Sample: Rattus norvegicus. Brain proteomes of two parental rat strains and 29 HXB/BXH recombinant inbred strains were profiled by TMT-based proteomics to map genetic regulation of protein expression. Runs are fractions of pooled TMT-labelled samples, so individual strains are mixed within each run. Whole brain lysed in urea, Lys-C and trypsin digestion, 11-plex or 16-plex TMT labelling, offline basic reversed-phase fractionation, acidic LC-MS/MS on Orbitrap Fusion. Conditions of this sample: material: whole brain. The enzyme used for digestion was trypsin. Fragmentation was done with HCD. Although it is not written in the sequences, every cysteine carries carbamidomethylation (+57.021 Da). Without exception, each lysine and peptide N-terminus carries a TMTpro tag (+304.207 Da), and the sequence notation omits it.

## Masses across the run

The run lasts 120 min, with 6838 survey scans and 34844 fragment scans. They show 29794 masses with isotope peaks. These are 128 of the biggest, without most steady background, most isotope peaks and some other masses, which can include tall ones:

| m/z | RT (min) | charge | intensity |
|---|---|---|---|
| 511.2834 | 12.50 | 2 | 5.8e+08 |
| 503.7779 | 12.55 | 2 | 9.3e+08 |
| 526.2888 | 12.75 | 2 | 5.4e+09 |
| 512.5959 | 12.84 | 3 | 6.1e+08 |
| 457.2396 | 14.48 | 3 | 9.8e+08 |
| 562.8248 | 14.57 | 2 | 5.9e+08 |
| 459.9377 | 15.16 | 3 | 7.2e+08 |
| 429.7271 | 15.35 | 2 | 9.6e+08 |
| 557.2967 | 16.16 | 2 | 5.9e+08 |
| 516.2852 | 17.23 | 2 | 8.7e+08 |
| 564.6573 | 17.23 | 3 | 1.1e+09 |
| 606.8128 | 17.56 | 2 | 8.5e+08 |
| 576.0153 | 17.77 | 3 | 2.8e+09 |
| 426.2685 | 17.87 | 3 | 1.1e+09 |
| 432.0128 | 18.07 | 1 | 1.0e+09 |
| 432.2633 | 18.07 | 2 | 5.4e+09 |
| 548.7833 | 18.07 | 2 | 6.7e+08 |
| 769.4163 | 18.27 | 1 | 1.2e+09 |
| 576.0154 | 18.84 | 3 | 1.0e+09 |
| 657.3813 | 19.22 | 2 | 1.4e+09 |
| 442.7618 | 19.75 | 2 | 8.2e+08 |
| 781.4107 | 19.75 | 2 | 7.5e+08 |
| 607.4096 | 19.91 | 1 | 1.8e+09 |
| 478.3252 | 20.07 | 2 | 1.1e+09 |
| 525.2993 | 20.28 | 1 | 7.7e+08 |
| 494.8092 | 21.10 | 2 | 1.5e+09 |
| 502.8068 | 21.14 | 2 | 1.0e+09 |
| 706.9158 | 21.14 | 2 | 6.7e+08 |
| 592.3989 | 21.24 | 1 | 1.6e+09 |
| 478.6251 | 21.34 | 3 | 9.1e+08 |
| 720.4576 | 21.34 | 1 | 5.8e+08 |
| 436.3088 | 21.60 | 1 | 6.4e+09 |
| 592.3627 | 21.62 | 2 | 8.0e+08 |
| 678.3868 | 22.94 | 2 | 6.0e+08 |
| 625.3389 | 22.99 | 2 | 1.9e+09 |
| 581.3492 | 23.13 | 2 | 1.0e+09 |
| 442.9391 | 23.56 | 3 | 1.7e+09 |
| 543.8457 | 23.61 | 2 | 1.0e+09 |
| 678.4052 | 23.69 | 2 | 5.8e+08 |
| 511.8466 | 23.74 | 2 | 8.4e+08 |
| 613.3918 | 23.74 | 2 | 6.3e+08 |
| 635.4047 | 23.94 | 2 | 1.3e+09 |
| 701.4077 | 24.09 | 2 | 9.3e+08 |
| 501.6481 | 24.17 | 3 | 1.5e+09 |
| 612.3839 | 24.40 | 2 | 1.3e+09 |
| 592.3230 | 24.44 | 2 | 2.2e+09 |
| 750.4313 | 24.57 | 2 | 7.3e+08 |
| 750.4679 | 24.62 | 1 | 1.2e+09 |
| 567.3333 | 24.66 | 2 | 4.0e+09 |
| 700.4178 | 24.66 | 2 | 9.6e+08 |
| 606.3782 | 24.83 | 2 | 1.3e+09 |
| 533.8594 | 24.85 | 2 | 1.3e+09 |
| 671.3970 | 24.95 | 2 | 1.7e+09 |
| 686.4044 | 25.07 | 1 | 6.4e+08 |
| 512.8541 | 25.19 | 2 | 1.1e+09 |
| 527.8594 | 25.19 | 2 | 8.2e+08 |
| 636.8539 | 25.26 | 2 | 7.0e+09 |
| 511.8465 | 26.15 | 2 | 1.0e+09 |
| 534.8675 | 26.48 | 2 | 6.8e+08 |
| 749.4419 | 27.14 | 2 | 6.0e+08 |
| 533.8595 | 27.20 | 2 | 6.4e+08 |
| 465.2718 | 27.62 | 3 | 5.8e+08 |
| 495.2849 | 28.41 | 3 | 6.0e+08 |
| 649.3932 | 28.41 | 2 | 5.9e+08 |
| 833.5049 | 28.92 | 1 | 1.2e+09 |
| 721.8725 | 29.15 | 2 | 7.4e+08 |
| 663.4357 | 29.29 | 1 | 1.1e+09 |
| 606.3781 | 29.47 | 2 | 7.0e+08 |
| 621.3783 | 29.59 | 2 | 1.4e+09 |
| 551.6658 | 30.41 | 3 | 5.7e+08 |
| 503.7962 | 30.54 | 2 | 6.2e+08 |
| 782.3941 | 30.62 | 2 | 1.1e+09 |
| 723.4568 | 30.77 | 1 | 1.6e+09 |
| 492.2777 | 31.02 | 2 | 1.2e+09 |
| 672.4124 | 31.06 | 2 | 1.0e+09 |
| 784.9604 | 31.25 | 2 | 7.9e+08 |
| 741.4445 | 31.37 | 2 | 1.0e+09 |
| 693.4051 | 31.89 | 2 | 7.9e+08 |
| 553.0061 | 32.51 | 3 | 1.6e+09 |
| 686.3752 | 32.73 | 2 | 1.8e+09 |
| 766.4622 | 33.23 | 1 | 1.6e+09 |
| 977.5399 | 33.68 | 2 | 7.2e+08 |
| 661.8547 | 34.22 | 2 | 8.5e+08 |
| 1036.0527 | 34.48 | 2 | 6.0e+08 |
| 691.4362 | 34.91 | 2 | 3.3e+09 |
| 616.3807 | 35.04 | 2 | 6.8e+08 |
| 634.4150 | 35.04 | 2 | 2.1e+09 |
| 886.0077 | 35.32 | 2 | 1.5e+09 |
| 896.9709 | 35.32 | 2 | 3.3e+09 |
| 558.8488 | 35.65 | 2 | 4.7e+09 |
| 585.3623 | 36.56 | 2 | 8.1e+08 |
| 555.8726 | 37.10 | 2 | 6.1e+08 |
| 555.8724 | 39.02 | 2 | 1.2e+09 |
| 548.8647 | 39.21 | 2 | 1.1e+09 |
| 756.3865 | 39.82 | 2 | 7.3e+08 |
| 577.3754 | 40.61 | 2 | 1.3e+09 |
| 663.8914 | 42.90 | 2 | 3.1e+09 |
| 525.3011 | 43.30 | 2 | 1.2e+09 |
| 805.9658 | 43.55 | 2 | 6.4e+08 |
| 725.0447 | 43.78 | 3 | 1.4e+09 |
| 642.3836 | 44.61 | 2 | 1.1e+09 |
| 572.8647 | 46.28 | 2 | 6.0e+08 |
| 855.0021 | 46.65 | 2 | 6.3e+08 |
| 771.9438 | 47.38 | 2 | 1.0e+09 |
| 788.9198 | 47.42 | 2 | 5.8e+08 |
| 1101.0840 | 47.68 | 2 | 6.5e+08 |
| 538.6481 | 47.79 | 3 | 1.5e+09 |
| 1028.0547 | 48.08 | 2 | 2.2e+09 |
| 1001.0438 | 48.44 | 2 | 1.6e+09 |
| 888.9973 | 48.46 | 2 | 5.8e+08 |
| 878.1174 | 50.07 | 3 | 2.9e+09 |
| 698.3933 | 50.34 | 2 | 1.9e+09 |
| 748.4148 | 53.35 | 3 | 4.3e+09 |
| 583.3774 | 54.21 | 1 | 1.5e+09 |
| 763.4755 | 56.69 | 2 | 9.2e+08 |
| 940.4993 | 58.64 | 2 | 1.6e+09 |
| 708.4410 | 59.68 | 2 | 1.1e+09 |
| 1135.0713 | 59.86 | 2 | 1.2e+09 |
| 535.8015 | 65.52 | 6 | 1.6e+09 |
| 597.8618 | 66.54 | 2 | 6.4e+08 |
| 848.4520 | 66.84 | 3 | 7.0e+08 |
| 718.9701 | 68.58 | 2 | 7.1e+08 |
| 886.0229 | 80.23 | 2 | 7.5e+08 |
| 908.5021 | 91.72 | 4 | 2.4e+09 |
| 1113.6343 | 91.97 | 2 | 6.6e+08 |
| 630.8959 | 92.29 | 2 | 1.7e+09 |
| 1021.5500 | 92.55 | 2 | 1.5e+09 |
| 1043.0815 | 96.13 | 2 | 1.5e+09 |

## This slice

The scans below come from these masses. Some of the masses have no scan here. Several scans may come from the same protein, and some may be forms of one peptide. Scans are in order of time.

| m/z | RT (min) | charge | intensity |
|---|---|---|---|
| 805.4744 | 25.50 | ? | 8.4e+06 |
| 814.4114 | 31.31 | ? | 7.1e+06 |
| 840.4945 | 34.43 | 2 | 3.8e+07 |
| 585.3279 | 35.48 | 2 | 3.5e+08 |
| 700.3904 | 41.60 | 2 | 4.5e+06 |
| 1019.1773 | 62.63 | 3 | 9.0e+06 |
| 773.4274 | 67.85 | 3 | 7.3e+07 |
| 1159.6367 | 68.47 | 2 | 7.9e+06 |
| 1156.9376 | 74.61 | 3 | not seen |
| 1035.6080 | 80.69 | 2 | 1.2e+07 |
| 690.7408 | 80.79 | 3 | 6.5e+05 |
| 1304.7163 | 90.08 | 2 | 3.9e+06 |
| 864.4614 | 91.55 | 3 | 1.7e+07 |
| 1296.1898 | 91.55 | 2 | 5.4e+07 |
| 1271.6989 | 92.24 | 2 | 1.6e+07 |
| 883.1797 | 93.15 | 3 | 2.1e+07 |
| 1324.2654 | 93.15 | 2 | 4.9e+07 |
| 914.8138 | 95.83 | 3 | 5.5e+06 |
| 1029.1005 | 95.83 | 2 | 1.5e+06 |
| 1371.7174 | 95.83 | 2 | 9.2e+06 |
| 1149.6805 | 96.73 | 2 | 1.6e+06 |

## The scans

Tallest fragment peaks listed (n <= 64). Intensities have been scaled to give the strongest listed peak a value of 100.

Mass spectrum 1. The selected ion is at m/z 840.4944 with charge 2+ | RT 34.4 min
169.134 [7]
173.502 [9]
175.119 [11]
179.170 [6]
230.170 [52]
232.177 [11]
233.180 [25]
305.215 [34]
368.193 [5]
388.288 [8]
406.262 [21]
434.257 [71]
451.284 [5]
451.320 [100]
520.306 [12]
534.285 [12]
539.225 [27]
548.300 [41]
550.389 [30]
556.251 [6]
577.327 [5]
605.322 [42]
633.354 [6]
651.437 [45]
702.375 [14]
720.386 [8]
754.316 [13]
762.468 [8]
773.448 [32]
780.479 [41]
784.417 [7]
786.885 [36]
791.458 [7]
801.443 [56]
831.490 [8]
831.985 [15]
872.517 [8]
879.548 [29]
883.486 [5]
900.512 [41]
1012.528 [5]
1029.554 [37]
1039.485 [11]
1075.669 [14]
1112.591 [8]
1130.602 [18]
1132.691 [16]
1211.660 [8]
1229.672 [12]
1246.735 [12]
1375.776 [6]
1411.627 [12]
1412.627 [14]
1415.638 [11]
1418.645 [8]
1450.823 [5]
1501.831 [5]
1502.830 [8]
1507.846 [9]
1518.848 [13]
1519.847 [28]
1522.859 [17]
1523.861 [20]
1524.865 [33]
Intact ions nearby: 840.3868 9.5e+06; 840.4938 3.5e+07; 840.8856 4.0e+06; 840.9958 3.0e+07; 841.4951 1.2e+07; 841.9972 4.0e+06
Peak labels: 451.320 (y(1)) | 550.389 (y(2)) | 651.437 (y(3)) | 780.479 (y(4)) | 879.548 (y(5)) | 1075.669 (y(7)) | 1132.691 (y(8)) | 1246.735 (y(9)) | 434.257 (b(1)) | 548.300 (b(2)) | 605.322 (b(3)) | 702.375 (b(4)) | 801.443 (b(5)) | 900.512 (b(6)) | 1029.554 (b(7)) | 1130.602 (b(8)) | 1229.672 (b(9)) | 762.468 (y(4)-H2O) | 784.417 (b(5)-NH3) | 883.486 (b(6)-NH3) | 1012.528 (b(7)-NH3) | 1112.591 (b(8)-H2O) | 1211.660 (b(9)-H2O) | 406.262 (a(1)) | 520.306 (a(2)) | 577.327 (a(3)) | 773.448 (a(5)) | 872.517 (a(6)) | 831.490 (prec-H2O++) | 831.985 (prec-NH3++) | 368.193 (internal NGPV) | 305.215 (cleaved tag)
Potential peptides: {"ENGPVVETVK": "confident"}

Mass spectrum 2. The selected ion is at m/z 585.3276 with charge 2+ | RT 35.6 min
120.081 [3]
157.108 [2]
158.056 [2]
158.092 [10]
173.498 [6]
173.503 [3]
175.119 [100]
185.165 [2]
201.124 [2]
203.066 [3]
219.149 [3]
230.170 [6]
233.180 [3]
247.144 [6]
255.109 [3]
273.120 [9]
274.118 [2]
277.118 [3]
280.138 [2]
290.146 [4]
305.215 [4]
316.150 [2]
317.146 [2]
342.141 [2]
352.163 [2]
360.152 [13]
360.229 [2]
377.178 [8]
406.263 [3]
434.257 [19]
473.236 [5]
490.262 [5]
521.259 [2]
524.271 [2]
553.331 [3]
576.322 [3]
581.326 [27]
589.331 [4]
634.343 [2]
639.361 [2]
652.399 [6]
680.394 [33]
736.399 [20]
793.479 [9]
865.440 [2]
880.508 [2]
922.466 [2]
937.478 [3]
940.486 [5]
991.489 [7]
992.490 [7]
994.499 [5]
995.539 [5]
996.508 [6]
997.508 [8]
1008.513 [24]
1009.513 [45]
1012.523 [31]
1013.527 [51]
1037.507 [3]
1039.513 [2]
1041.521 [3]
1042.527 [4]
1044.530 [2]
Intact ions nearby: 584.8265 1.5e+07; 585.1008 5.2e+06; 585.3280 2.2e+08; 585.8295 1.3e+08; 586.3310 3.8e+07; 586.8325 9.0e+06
Peak labels: 175.119 (y(1)) | 290.146 (y(2)) | 377.178 (y(3)) | 490.262 (y(4)) | 589.331 (y(5)) | 736.399 (y(6)) | 434.257 (b(1)) | 581.326 (b(2)) | 680.394 (b(3)) | 793.479 (b(4)) | 880.508 (b(5)) | 995.539 (b(6)) | 157.108 (y(1)-H2O) | 158.092 (y(1)-NH3) | 273.120 (y(2)-NH3) | 360.152 (y(3)-NH3) | 473.236 (y(4)-NH3) | 406.263 (a(1)) | 553.331 (a(2)) | 652.399 (a(3)) | 576.322 (prec-H2O++) | 201.124 (internal IS) | 203.066 (internal SD) | 219.149 (internal FV-CO) | 247.144 (internal FV) | 316.150 (internal ISD) | 360.229 (internal FVI) | 120.081 (imm F) | 305.215 (cleaved tag)
Potential peptides: {"EFVISDR": "confident"}

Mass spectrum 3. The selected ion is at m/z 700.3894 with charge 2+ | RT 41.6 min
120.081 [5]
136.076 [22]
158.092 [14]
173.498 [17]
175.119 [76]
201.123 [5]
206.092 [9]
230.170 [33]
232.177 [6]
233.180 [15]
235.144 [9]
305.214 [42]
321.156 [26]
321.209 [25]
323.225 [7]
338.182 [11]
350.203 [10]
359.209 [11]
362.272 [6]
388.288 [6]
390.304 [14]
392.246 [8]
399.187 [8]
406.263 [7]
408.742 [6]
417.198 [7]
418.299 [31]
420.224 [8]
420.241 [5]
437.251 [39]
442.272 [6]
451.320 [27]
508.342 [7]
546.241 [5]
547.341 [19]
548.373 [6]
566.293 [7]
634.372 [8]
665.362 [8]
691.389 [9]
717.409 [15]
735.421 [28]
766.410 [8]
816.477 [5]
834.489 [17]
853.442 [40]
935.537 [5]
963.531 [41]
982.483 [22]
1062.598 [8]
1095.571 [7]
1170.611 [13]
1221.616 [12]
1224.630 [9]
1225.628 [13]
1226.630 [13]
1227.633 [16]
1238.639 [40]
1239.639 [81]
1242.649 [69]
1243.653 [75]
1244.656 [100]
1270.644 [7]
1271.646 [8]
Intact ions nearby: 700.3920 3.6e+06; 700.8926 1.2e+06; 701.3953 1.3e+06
Peak labels: 175.119 (y(1)) | 338.182 (y(2)) | 437.251 (y(3)) | 566.293 (y(4)) | 665.362 (y(5)) | 766.410 (y(6)) | 853.442 (y(7)) | 982.483 (y(8)) | 418.299 (b(1)) | 547.341 (b(2)) | 634.372 (b(3)) | 735.421 (b(4)) | 834.489 (b(5)) | 963.531 (b(6)) | 1062.598 (b(7)) | 158.092 (y(1)-NH3) | 321.156 (y(2)-NH3) | 420.224 (y(3)-NH3) | 717.409 (b(4)-H2O) | 816.477 (b(5)-H2O) | 390.304 (a(1)) | 935.537 (a(6)) | 691.389 (prec-H2O++) | 417.198 (internal ESTV) | 136.076 (imm Y) | 305.214 (cleaved tag)
Potential peptides: {"LESTVEVYR": "confident"}

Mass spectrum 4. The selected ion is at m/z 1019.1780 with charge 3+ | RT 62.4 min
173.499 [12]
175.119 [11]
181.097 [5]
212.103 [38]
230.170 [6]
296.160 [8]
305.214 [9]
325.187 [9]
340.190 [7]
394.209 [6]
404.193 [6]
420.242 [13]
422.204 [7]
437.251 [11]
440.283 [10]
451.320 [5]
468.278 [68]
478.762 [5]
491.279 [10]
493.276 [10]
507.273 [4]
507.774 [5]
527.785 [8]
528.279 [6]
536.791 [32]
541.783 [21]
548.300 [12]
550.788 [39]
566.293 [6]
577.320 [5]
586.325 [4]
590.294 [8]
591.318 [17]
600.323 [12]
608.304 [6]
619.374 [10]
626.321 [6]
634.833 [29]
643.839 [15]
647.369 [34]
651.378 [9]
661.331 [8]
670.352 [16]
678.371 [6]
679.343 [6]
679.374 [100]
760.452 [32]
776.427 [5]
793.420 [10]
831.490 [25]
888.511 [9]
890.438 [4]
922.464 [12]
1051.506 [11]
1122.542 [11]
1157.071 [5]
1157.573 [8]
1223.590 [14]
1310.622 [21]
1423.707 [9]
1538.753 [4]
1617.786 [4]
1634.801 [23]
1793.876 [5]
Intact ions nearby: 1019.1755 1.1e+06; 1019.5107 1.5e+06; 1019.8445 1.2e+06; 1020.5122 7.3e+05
Peak labels: 175.119 (y(1)) | 437.251 (y(3)) | 566.293 (y(4)) | 340.190 (y(5)++) | 793.420 (y(6)) | 922.464 (y(7)) | 1051.506 (y(8)) | 1122.542 (y(9)) | 1223.590 (y(10)) | 1310.622 (y(11)) | 1423.707 (y(12)) | 1634.801 (y(14)) | 468.278 (b(1)) | 679.374 (b(3)) | 776.427 (b(4)) | 1617.786 (y(14)-NH3) | 440.283 (a(1)) | 651.378 (a(3)) | 325.187 (internal PNL) | 305.214 (cleaved tag)
Potential peptides: {"YPNPPM[Oxidation]GSVSAPNLSTAEENLEYVR": "fairly confident"}

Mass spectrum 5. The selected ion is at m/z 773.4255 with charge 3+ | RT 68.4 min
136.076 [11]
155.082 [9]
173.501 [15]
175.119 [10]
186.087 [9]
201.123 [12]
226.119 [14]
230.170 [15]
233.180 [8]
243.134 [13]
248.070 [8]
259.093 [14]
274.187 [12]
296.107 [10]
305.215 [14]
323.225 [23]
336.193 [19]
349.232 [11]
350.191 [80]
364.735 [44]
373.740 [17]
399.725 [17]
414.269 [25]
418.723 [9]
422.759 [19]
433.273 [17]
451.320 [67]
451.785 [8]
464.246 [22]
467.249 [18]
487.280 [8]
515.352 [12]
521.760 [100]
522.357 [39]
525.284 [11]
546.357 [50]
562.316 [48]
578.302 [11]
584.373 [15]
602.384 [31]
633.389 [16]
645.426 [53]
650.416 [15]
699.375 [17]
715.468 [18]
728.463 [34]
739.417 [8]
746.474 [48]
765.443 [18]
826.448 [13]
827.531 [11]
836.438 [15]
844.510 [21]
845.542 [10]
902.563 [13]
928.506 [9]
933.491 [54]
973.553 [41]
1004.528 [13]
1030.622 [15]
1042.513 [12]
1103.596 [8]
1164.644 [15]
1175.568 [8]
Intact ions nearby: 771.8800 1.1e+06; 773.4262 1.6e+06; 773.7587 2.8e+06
Peak labels: 451.320 (y(1)) | 522.357 (y(2)) | 650.416 (y(3)) | 765.443 (y(4)) | 928.506 (y(5)) | 1175.568 (y(7)) | 433.273 (b(2)) | 546.357 (b(3)) | 645.426 (b(4)) | 746.474 (b(5)) | 845.542 (b(6)) | 902.563 (b(7)) | 1030.622 (b(8)) | 633.389 (y(3)-NH3) | 728.463 (b(5)-H2O) | 827.531 (b(6)-H2O) | 136.076 (imm Y) | 305.215 (cleaved tag)
Potential peptides: {"GALVTVGQLSCYDQAK": "confident"}

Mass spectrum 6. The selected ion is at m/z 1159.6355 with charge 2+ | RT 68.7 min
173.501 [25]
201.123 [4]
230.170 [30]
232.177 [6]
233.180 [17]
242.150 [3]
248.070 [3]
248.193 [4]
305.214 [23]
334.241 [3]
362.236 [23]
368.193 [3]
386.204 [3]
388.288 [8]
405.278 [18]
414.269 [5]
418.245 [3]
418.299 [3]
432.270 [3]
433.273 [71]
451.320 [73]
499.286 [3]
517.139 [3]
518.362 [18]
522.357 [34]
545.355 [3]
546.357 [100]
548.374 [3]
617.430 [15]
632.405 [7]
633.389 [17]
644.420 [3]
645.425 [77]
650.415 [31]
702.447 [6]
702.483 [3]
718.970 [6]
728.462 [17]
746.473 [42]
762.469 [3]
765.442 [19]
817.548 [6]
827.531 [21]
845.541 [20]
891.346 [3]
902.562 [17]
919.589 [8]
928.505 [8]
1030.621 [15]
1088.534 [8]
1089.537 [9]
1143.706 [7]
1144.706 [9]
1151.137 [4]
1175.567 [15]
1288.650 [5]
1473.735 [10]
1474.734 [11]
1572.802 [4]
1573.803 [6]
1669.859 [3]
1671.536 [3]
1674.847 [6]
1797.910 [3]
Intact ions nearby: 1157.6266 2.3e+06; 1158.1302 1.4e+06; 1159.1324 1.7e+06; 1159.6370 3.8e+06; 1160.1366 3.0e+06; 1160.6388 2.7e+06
The same neutral mass as scan 5, at another charge and at about the same time. Recurring here: that scan's b(7), b(8), y(1), y(2), y(3), y(4), y(5) and y(7).
Peak labels: 451.320 (y(1)) | 522.357 (y(2)) | 650.415 (y(3)) | 765.442 (y(4)) | 928.505 (y(5)) | 1088.534 (y(6)) | 1175.567 (y(7)) | 1288.650 (y(8)) | 1473.735 (y(10)) | 1572.802 (y(11)) | 362.236 (b(1)) | 433.273 (b(2)) | 546.357 (b(3)) | 645.425 (b(4)) | 746.473 (b(5)) | 845.541 (b(6)) | 902.562 (b(7)) | 1030.621 (b(8)) | 1143.706 (b(9)) | 632.405 (y(3)-H2O) | 633.389 (y(3)-NH3) | 728.462 (b(5)-H2O) | 827.531 (b(6)-H2O) | 334.241 (a(1)) | 405.278 (a(2)) | 518.362 (a(3)) | 617.430 (a(4)) | 817.548 (a(6)) | 201.123 (internal VT) | 242.150 (internal QL) | 248.070 (internal SC) | 386.204 (internal TVGQ) | 305.214 (cleaved tag) | 1089.537 (y(6) M+1) | 1144.706 (b(9) M+1) | 1474.734 (y(10) M+1) | 1573.803 (y(11) M+1)
Potential peptides: {"GALVTVGQLSCYDQAK": "confident"}

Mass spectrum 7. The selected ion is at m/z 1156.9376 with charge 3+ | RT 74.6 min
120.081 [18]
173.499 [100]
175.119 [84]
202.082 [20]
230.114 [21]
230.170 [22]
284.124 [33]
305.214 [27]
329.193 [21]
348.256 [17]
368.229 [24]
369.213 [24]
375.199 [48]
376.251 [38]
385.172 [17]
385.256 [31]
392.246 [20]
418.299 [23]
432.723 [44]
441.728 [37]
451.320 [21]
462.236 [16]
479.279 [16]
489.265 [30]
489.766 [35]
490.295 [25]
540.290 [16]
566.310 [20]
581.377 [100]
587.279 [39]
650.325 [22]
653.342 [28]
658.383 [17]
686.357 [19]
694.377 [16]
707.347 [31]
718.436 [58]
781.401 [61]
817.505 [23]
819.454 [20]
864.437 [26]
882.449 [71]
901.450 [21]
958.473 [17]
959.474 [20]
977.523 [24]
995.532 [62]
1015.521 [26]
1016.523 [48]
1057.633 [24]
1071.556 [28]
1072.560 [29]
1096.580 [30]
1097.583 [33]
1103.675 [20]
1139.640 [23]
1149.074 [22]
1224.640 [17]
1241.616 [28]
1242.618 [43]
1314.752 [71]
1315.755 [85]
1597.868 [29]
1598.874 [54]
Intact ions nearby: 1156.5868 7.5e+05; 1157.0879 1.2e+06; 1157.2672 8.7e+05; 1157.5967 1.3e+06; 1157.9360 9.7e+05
Peak labels: 175.119 (y(1)) | 385.256 (y(3)) | 581.377 (y(5)) | 718.436 (y(6)) | 817.505 (y(7)) | 1314.752 (y(12)) | 1597.868 (y(15)) | 392.246 (b(1)) | 479.279 (b(2)) | 566.310 (b(3)) | 653.342 (b(4)) | 781.401 (b(5)) | 882.449 (b(6)) | 995.532 (b(7)) | 1096.580 (b(8)) | 1224.640 (b(9)) | 368.229 (y(3)-NH3) | 864.437 (b(6)-H2O) | 977.523 (b(7)-H2O) | 284.124 (internal PAD) | 385.172 (internal PDTA) | 120.081 (imm F) | 305.214 (cleaved tag) | 1097.583 (b(8) M+1) | 1315.755 (y(12) M+1) | 1598.874 (y(15) M+1)
Potential peptides: {"SSSSQTLTQFDSNIAPADPDTAIVHPVPIR": "confident"}
Probably co-isolated: ANCGPPGLPEPAFLPDAER/2 at m/z 1156.58, with 375.199 (y(3)) | 490.295 (b(2)) | 587.279 (y(5)) | 650.325 (b(3)) | 707.347 (b(4)) | 901.450 (b(6)) | 958.473 (b(7)) | 1015.521 (y(9)) | 1071.556 (b(8)) | 1241.616 (y(11))

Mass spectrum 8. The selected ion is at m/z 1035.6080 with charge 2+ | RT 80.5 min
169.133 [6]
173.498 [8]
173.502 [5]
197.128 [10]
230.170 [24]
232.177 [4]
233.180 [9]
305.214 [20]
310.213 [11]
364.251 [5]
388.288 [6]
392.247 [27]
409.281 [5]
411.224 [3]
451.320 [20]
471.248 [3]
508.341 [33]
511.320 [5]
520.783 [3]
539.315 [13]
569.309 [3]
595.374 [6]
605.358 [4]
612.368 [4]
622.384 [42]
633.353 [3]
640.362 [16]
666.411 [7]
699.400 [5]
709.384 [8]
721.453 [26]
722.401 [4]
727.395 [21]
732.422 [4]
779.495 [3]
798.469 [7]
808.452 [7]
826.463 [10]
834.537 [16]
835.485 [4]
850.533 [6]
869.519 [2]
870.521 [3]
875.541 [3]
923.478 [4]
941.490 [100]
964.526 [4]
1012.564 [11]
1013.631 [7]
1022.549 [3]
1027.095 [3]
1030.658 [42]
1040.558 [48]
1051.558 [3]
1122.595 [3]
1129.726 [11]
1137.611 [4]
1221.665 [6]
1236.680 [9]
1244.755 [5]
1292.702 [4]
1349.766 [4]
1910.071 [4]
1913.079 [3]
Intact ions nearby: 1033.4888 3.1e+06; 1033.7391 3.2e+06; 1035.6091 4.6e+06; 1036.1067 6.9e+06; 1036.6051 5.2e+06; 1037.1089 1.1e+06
Peak labels: 451.320 (y(1)) | 508.341 (y(2)) | 622.384 (y(3)) | 721.453 (y(4)) | 834.537 (y(5)) | 1030.658 (y(7)) | 1129.726 (y(8)) | 1244.755 (y(9)) | 392.247 (b(1)) | 539.315 (b(2)) | 640.362 (b(3)) | 727.395 (b(4)) | 826.463 (b(5)) | 941.490 (b(6)) | 1040.558 (b(7)) | 1137.611 (b(8)) | 1236.680 (b(9)) | 1349.766 (b(10)) | 605.358 (y(3)-NH3) | 1013.631 (y(7)-NH3) | 709.384 (b(4)-H2O) | 808.452 (b(5)-H2O) | 923.478 (b(6)-H2O) | 1022.549 (b(7)-H2O) | 364.251 (a(1)) | 511.320 (a(2)) | 612.368 (a(3)) | 699.400 (a(4)) | 798.469 (a(5)) | 1012.564 (a(7)) | 1027.095 (prec-NH3++) | 169.133 (internal VP-CO) | 197.128 (internal VP) | 310.213 (internal PVI) | 409.281 (internal VPVI) | 411.224 (internal VDVP) | 305.214 (cleaved tag)
Potential peptides: {"SFTSVDVPVIVNGK": "confident"}

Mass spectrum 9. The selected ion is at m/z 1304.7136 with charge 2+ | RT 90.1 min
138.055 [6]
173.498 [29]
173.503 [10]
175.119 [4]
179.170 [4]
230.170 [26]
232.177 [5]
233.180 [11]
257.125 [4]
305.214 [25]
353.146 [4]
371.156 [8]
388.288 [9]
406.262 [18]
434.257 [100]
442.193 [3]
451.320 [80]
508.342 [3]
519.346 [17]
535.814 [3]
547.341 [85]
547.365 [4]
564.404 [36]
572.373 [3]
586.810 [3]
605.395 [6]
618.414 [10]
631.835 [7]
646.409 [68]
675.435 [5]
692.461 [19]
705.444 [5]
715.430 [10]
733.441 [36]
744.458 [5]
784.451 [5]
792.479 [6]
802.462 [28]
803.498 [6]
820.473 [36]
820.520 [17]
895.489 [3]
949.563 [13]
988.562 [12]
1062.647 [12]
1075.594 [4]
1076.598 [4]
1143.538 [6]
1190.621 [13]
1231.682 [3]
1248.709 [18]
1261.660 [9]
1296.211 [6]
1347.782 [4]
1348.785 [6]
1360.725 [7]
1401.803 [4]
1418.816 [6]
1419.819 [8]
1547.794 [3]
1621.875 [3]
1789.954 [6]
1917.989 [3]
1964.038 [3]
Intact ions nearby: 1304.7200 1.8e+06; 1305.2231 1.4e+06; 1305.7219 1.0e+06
Peak labels: 451.320 (y(1)) | 564.404 (y(2)) | 692.461 (y(3)) | 820.520 (y(4)) | 949.563 (y(5)) | 1062.647 (y(6)) | 1248.709 (y(8)) | 1347.782 (y(9)) | 1418.816 (y(10)) | 434.257 (b(1)) | 547.341 (b(2)) | 646.409 (b(3)) | 733.441 (b(4)) | 820.473 (b(5)) | 988.562 (b(7)) | 1075.594 (b(8)) | 1190.621 (b(9)) | 1261.660 (b(10)) | 1360.725 (b(11)) | 675.435 (y(3)-NH3) | 803.498 (y(4)-NH3) | 1231.682 (y(8)-NH3) | 715.430 (b(4)-H2O) | 802.462 (b(5)-H2O) | 406.262 (a(1)) | 519.346 (a(2)) | 618.414 (a(3)) | 705.444 (a(4)) | 792.479 (a(5)) | 1296.211 (prec-NH3++) | 257.125 (internal QQ) | 371.156 (internal PASD) | 442.193 (internal PASDA) | 305.214 (cleaved tag) | 1076.598 (b(8) M+1) | 1348.785 (y(9) M+1) | 1419.819 (y(10) M+1)
Potential peptides: {"EIVSSPASDAVGELEQQLK": "confident"}

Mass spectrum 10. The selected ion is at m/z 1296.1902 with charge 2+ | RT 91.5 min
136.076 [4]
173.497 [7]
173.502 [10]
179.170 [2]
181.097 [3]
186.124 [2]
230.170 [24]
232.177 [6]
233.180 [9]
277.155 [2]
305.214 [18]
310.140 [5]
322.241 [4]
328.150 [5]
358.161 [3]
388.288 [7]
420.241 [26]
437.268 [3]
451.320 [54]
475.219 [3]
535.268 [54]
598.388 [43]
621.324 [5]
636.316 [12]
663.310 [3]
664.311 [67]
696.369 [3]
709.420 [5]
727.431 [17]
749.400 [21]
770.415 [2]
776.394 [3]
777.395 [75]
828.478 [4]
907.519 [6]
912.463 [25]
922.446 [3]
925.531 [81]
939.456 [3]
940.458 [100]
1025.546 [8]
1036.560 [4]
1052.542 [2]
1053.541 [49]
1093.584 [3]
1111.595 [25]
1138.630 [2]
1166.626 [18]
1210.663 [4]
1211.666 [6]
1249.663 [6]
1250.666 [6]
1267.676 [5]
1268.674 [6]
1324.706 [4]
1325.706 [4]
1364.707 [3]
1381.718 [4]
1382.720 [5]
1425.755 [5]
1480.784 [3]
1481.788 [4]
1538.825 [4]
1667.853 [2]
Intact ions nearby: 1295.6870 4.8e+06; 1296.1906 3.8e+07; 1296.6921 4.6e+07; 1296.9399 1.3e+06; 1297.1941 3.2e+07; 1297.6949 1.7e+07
Peak labels: 451.320 (y(1)) | 598.388 (y(2)) | 727.431 (y(3)) | 828.478 (y(4)) | 925.531 (y(5)) | 1111.595 (y(7)) | 1210.663 (y(8)) | 1324.706 (y(9)) | 1425.755 (y(10)) | 1538.825 (y(11)) | 420.241 (b(1)) | 535.268 (b(2)) | 664.311 (b(3)) | 777.395 (b(4)) | 940.458 (b(5)) | 1053.541 (b(6)) | 1166.626 (b(7)) | 1267.676 (b(8)) | 1381.718 (b(9)) | 1480.784 (b(10)) | 709.420 (y(3)-H2O) | 907.519 (y(5)-H2O) | 1036.560 (y(6)-H2O) | 1093.584 (y(7)-H2O) | 922.446 (b(5)-H2O) | 1249.663 (b(8)-H2O) | 636.316 (a(3)) | 749.400 (a(4)) | 912.463 (a(5)) | 1025.546 (a(6)) | 1138.630 (a(7)) | 277.155 (internal LY) | 310.140 (internal EPT-H2O) | 328.150 (internal EPT) | 358.161 (internal DEL) | 475.219 (internal PTEF) | 136.076 (imm Y) | 305.214 (cleaved tag) | 1211.666 (y(8) M+1) | 1250.666 (b(8)-H2O M+1) | 1268.674 (b(8) M+1) | 1325.706 (y(9) M+1) | 1382.720 (b(9) M+1) | 1481.788 (b(10) M+1)
Potential peptides: {"DDELYILTNVGEPTEFK": "confident"}

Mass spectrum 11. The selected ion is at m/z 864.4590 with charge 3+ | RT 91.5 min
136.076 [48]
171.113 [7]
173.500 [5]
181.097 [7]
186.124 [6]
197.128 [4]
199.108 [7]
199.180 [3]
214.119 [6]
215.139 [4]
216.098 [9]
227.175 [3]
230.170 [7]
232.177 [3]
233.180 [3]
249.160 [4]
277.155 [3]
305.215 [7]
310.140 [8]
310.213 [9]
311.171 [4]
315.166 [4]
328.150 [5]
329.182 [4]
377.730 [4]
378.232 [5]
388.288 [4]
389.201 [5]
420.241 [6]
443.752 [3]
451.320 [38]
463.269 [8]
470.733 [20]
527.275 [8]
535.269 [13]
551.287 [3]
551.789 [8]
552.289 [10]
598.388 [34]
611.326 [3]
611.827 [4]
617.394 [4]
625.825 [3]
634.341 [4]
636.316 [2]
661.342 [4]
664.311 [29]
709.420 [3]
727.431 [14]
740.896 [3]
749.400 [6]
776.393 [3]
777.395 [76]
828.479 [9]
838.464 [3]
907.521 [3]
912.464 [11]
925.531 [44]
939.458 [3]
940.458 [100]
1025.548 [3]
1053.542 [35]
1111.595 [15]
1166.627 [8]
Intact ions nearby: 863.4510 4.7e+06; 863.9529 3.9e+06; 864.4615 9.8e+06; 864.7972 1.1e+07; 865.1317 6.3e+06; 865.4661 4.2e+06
Same neutral mass as scan 10, at another charge and at about the same time. Shared peaks include that scan's b(6), b(7), y(1), y(2), y(3), y(4), y(5) and y(7).
Peak labels: 451.320 (y(1)) | 598.388 (y(2)) | 727.431 (y(3)) | 828.479 (y(4)) | 925.531 (y(5)) | 463.269 (y(5)++) | 1111.595 (y(7)) | 420.241 (b(1)) | 535.269 (b(2)) | 664.311 (b(3)) | 777.395 (b(4)) | 940.458 (b(5)) | 1053.542 (b(6)) | 1166.627 (b(7)) | 709.420 (y(3)-H2O) | 907.521 (y(5)-H2O) | 636.316 (a(3)) | 749.400 (a(4)) | 912.464 (a(5)) | 1025.548 (a(6)) | 171.113 (internal PT-CO) | 181.097 (internal PT-H2O) | 186.124 (internal NV-CO) | 197.128 (internal LT-H2O) | 199.108 (internal PT) | 199.180 (internal IL-CO) | 214.119 (internal NV) | 215.139 (internal LT) | 216.098 (internal TN) | 227.175 (internal IL) | 249.160 (internal LY-CO) | 277.155 (internal LY) | 310.140 (internal EPT-H2O) | 311.171 (internal LTN-H2O) | 315.166 (internal TNV) | 328.150 (internal EPT) | 329.182 (internal LTN) | 136.076 (imm Y) | 305.215 (cleaved tag)
Potential peptides: {"DDELYILTNVGEPTEFK": "confident"}

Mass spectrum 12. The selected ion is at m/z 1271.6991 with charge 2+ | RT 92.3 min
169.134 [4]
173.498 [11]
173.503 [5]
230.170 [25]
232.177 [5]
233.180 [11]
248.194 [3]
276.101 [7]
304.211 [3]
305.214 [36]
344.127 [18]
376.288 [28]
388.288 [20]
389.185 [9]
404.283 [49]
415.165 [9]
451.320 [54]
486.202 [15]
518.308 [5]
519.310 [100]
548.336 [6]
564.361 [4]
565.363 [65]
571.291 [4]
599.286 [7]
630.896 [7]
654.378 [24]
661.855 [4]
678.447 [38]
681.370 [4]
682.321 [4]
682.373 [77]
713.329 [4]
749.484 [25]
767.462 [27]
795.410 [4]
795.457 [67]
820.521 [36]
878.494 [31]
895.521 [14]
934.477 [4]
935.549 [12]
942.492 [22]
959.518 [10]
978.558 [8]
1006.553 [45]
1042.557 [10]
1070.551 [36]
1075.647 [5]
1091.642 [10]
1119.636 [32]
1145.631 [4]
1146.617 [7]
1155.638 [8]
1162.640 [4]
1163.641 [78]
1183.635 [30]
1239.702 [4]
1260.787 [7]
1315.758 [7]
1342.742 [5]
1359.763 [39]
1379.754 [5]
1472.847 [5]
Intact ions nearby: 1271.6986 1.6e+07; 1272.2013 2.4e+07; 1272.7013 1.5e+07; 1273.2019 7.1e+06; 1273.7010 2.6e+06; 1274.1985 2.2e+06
Peak labels: 451.320 (y(1)) | 565.363 (y(2)) | 678.447 (y(3)) | 749.484 (y(4)) | 820.521 (y(5)) | 935.549 (y(6)) | 1163.641 (y(8)) | 1359.763 (y(10)) | 1472.847 (y(11)) | 404.283 (b(1)) | 519.310 (b(2)) | 682.373 (b(3)) | 795.457 (b(4)) | 942.492 (b(5)) | 1070.551 (b(6)) | 1183.635 (b(7)) | 1379.754 (b(9)) | 548.336 (y(2)-NH3) | 1145.631 (y(8)-H2O) | 1146.617 (y(8)-NH3) | 1342.742 (y(10)-NH3) | 878.494 (b(5)-CH4SO) | 1006.553 (b(6)-CH4SO) | 1119.636 (b(7)-CH4SO) | 1315.758 (b(9)-CH4SO) | 376.288 (a(1)) | 654.378 (a(3)) | 767.462 (a(4)) | 1042.557 (a(6)) | 1155.638 (a(7)) | 1239.702 (prec-CH4SO++) | 276.101 (internal M[Oxidation]Q) | 344.127 (internal PMD) | 389.185 (internal IM[Oxidation]Q) | 415.165 (internal PMDA) | 486.202 (internal PMDAA) | 599.286 (internal PMDAAL) | 305.214 (cleaved tag)
Potential peptides: {"VDYIM[Oxidation]QLPVPMDAALNK": "confident"}

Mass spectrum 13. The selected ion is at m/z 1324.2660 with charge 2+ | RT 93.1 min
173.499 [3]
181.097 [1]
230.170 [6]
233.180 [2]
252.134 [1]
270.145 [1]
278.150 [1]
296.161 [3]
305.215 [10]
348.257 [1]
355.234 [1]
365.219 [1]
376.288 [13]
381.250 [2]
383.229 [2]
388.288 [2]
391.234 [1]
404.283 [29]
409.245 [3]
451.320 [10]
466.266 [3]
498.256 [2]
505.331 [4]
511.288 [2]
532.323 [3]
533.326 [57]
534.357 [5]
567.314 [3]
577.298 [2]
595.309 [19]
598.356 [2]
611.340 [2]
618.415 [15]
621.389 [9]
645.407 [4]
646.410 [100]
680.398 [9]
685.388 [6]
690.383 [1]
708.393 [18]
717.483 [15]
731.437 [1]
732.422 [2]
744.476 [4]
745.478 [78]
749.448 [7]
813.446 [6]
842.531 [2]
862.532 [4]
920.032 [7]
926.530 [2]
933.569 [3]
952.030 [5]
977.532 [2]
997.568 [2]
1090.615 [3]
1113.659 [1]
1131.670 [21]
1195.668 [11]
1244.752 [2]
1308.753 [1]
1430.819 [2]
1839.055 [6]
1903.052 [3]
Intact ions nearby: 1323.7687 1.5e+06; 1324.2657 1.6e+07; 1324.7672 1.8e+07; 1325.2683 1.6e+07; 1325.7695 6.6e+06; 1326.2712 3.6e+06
Peak labels: 451.320 (y(1)) | 598.356 (y(2)) | 685.388 (y(3)) | 813.446 (y(4)) | 926.530 (y(5)) | 997.568 (y(6)) | 1195.668 (y(8)) | 1308.753 (y(9)) | 1903.052 (y(15)) | 952.030 (y(15)++) | 404.283 (b(1)) | 533.326 (b(2)) | 646.410 (b(3)) | 745.478 (b(4)) | 842.531 (b(5)) | 534.357 (y(2)-CH4SO) | 621.389 (y(3)-CH4SO) | 749.448 (y(4)-CH4SO) | 862.532 (y(5)-CH4SO) | 933.569 (y(6)-CH4SO) | 1131.670 (y(8)-CH4SO) | 1244.752 (y(9)-CH4SO) | 1430.819 (y(11)-CH4SO) | 1839.055 (y(15)-CH4SO) | 920.032 (y(15)-CH4SO++) | 376.288 (a(1)) | 505.331 (a(2)) | 618.415 (a(3)) | 717.483 (a(4)) | 252.134 (internal PTA-H2O) | 270.145 (internal PTA) | 278.150 (internal PPT-H2O) | 296.161 (internal PPT) | 383.229 (internal IPTA) | 409.245 (internal PPTL) | 466.266 (internal PPTLG) | 498.256 (internal PTLGE) | 511.288 (internal PTAIQ) | 595.309 (internal PPTLGE) | 611.340 (internal PTLGEI) | 305.215 (cleaved tag)
Potential peptides: {"VELVPPTLGEIPTAIQSM[Oxidation]K": "confident"}

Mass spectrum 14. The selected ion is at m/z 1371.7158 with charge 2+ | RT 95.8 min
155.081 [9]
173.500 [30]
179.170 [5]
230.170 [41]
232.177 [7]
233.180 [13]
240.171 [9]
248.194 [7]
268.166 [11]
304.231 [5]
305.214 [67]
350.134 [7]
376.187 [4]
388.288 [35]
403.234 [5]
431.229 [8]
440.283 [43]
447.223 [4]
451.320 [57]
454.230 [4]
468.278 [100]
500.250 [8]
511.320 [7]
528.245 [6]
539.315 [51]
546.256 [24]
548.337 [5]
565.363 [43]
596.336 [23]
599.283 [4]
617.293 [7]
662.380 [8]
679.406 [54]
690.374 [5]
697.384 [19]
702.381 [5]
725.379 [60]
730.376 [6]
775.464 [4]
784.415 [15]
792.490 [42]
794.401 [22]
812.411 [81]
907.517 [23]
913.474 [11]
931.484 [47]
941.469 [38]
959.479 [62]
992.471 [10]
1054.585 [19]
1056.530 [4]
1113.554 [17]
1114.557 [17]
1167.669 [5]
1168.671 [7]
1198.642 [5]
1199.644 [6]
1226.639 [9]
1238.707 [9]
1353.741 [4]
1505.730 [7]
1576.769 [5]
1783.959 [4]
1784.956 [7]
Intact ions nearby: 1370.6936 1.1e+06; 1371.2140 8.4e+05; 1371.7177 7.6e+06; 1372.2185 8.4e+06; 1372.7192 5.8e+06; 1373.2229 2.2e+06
Peak labels: 451.320 (y(1)) | 565.363 (y(2)) | 679.406 (y(3)) | 792.490 (y(4)) | 907.517 (y(5)) | 1054.585 (y(6)) | 1167.669 (y(7)) | 1238.707 (y(8)) | 1353.741 (y(9)) | 1783.959 (y(13)) | 468.278 (b(1)) | 539.315 (b(2)) | 596.336 (b(3)) | 725.379 (b(4)) | 812.411 (b(5)) | 959.479 (b(6)) | 1056.530 (b(7)) | 1113.554 (b(8)) | 1226.639 (b(9)) | 548.337 (y(2)-NH3) | 662.380 (y(3)-NH3) | 775.464 (y(4)-NH3) | 794.401 (b(5)-H2O) | 941.469 (b(6)-H2O) | 440.283 (a(1)) | 511.320 (a(2)) | 697.384 (a(4)) | 784.415 (a(5)) | 931.484 (a(6)) | 1198.642 (a(9)) | 155.081 (internal PG) | 268.166 (internal PGI) | 350.134 (internal YDA) | 376.187 (internal LFD) | 431.229 (internal PGIY) | 447.223 (internal DALF) | 546.256 (internal PGIYD) | 617.293 (internal PGIYDA) | 305.214 (cleaved tag) | 1114.557 (b(8) M+1) | 1168.671 (y(7) M+1) | 1199.644 (a(9) M+1) | 1784.956 (y(13) M+1)
Potential peptides: {"YAGESFPGIYDALFDINNK": "confident"}

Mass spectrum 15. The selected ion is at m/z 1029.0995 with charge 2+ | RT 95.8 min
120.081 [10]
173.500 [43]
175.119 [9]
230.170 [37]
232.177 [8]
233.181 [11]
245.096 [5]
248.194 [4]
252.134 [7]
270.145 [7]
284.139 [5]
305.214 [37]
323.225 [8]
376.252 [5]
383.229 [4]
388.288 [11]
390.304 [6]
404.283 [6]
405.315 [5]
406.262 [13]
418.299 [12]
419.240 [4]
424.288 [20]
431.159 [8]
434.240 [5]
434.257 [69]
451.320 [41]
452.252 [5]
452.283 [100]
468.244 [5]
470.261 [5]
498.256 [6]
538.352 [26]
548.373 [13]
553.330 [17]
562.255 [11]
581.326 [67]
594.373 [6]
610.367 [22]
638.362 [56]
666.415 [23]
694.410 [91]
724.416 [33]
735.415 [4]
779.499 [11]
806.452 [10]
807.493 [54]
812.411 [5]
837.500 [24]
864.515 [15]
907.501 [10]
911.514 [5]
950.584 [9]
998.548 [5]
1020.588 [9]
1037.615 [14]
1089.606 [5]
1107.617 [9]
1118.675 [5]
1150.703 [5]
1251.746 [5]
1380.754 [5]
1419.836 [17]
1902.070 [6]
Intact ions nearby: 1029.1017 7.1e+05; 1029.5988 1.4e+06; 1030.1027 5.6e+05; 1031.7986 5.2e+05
Peak labels: 451.320 (y(1)) | 538.352 (y(2)) | 724.416 (y(4)) | 837.500 (y(5)) | 950.584 (y(6)) | 1037.615 (y(7)) | 1150.703 (y(8)) | 1251.746 (y(9)) | 1419.836 (y(11)) | 452.283 (b(1)) | 638.362 (b(2)) | 735.415 (b(3)) | 806.452 (b(4)) | 907.501 (b(5)) | 1020.588 (b(6)) | 1107.617 (b(7)) | 1089.606 (b(7)-H2O) | 424.288 (a(1)) | 610.367 (a(2)) | 252.134 (internal PAT-H2O) | 270.145 (internal PAT) | 383.229 (internal PATL) | 470.261 (internal PATLS) | 120.081 (imm F) | 305.214 (cleaved tag)
Potential peptides: {"FWPATLSILGESK": "confident"}

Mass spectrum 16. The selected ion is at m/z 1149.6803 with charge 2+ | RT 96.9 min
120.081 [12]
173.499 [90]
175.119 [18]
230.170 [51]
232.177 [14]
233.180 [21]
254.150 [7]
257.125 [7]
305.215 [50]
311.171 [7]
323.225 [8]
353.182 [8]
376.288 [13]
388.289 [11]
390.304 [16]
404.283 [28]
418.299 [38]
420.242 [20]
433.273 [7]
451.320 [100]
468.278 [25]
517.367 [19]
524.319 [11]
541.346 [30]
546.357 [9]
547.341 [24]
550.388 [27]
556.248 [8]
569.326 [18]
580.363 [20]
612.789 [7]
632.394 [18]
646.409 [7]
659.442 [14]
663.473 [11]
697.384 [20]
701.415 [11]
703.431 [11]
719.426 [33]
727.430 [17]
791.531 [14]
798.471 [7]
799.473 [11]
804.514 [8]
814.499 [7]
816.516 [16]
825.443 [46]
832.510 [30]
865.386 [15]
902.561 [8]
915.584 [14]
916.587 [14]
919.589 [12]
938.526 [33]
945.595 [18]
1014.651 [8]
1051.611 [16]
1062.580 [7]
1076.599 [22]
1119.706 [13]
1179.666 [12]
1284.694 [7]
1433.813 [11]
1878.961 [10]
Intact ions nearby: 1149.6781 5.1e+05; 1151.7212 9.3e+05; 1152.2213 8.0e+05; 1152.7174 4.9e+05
Peak labels: 451.320 (y(1)) | 550.388 (y(2)) | 663.473 (y(3)) | 791.531 (y(4)) | 919.589 (y(5)) | 1119.706 (y(7)) | 468.278 (b(1)) | 569.326 (b(2)) | 697.384 (b(3)) | 825.443 (b(4)) | 938.526 (b(5)) | 1051.611 (b(6)) | 1179.666 (b(7)) | 902.561 (y(5)-NH3) | 305.215 (cleaved tag)
Potential peptides: {"YTQQIIQSIQQLVK": "fairly confident"}

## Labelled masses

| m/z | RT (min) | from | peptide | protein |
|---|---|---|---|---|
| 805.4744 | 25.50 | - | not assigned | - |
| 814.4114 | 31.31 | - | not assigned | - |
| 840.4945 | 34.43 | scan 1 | ENGPVVETVK | Pnpt1 |
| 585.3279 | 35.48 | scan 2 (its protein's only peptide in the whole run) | EFVISDR | Cotl1 (rests on one peptide) |
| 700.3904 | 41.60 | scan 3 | LESTVEVYR | Hook1 |
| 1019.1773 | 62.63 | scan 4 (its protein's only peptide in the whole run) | YPNPPM[Oxidation]GSVSAPNLSTAEENLEYVR | Crkl (rests on one peptide) |
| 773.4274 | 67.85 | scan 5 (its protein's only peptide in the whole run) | GALVTVGQLSCYDQAK | Slc25a10 (rests on one peptide) |
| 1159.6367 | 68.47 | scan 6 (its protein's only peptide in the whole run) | GALVTVGQLSCYDQAK | Slc25a10 (rests on one peptide) |
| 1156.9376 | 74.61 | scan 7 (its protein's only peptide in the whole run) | SSSSQTLTQFDSNIAPADPDTAIVHPVPIR | Reps1 (rests on one peptide) |
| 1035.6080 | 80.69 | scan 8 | SFTSVDVPVIVNGK | Add3 |
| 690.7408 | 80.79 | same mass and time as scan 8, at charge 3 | SFTSVDVPVIVNGK | Add3 |
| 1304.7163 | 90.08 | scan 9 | EIVSSPASDAVGELEQQLK | Hook1 |
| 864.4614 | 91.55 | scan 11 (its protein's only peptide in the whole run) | DDELYILTNVGEPTEFK | Prepl (rests on one peptide) |
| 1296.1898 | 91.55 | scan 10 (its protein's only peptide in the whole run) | DDELYILTNVGEPTEFK | Prepl (rests on one peptide) |
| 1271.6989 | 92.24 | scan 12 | VDYIM[Oxidation]QLPVPMDAALNK | Usp5 |
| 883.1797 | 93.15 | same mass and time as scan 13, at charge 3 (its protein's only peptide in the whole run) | VELVPPTLGEIPTAIQSM[Oxidation]K | Atp5mg (rests on one peptide) |
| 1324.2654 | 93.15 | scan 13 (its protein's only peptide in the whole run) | VELVPPTLGEIPTAIQSM[Oxidation]K | Atp5mg (rests on one peptide) |
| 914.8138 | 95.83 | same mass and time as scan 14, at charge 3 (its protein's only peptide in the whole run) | YAGESFPGIYDALFDINNK | Folh1 (rests on one peptide) |
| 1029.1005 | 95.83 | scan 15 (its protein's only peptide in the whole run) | FWPATLSILGESK | Als2 (rests on one peptide) |
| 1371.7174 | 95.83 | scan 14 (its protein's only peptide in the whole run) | YAGESFPGIYDALFDINNK | Folh1 (rests on one peptide) |
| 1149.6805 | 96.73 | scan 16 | YTQQIIQSIQQLVK | Pnpt1 |

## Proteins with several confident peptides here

- Scans 1 and 16: 2 peptides of Polyribonucleotide nucleotidyltransferase 1, mitochondrial (Pnpt1, G3V6G7). These scans cover residues 251-264 and 602-611 of its 784 residues.
- Scans 3 and 9: 2 peptides of Hook microtubule-tethering protein 1 (Hook1, A0ABK0LH30). These scans cover residues 168-186 and 324-332 of its 733 residues.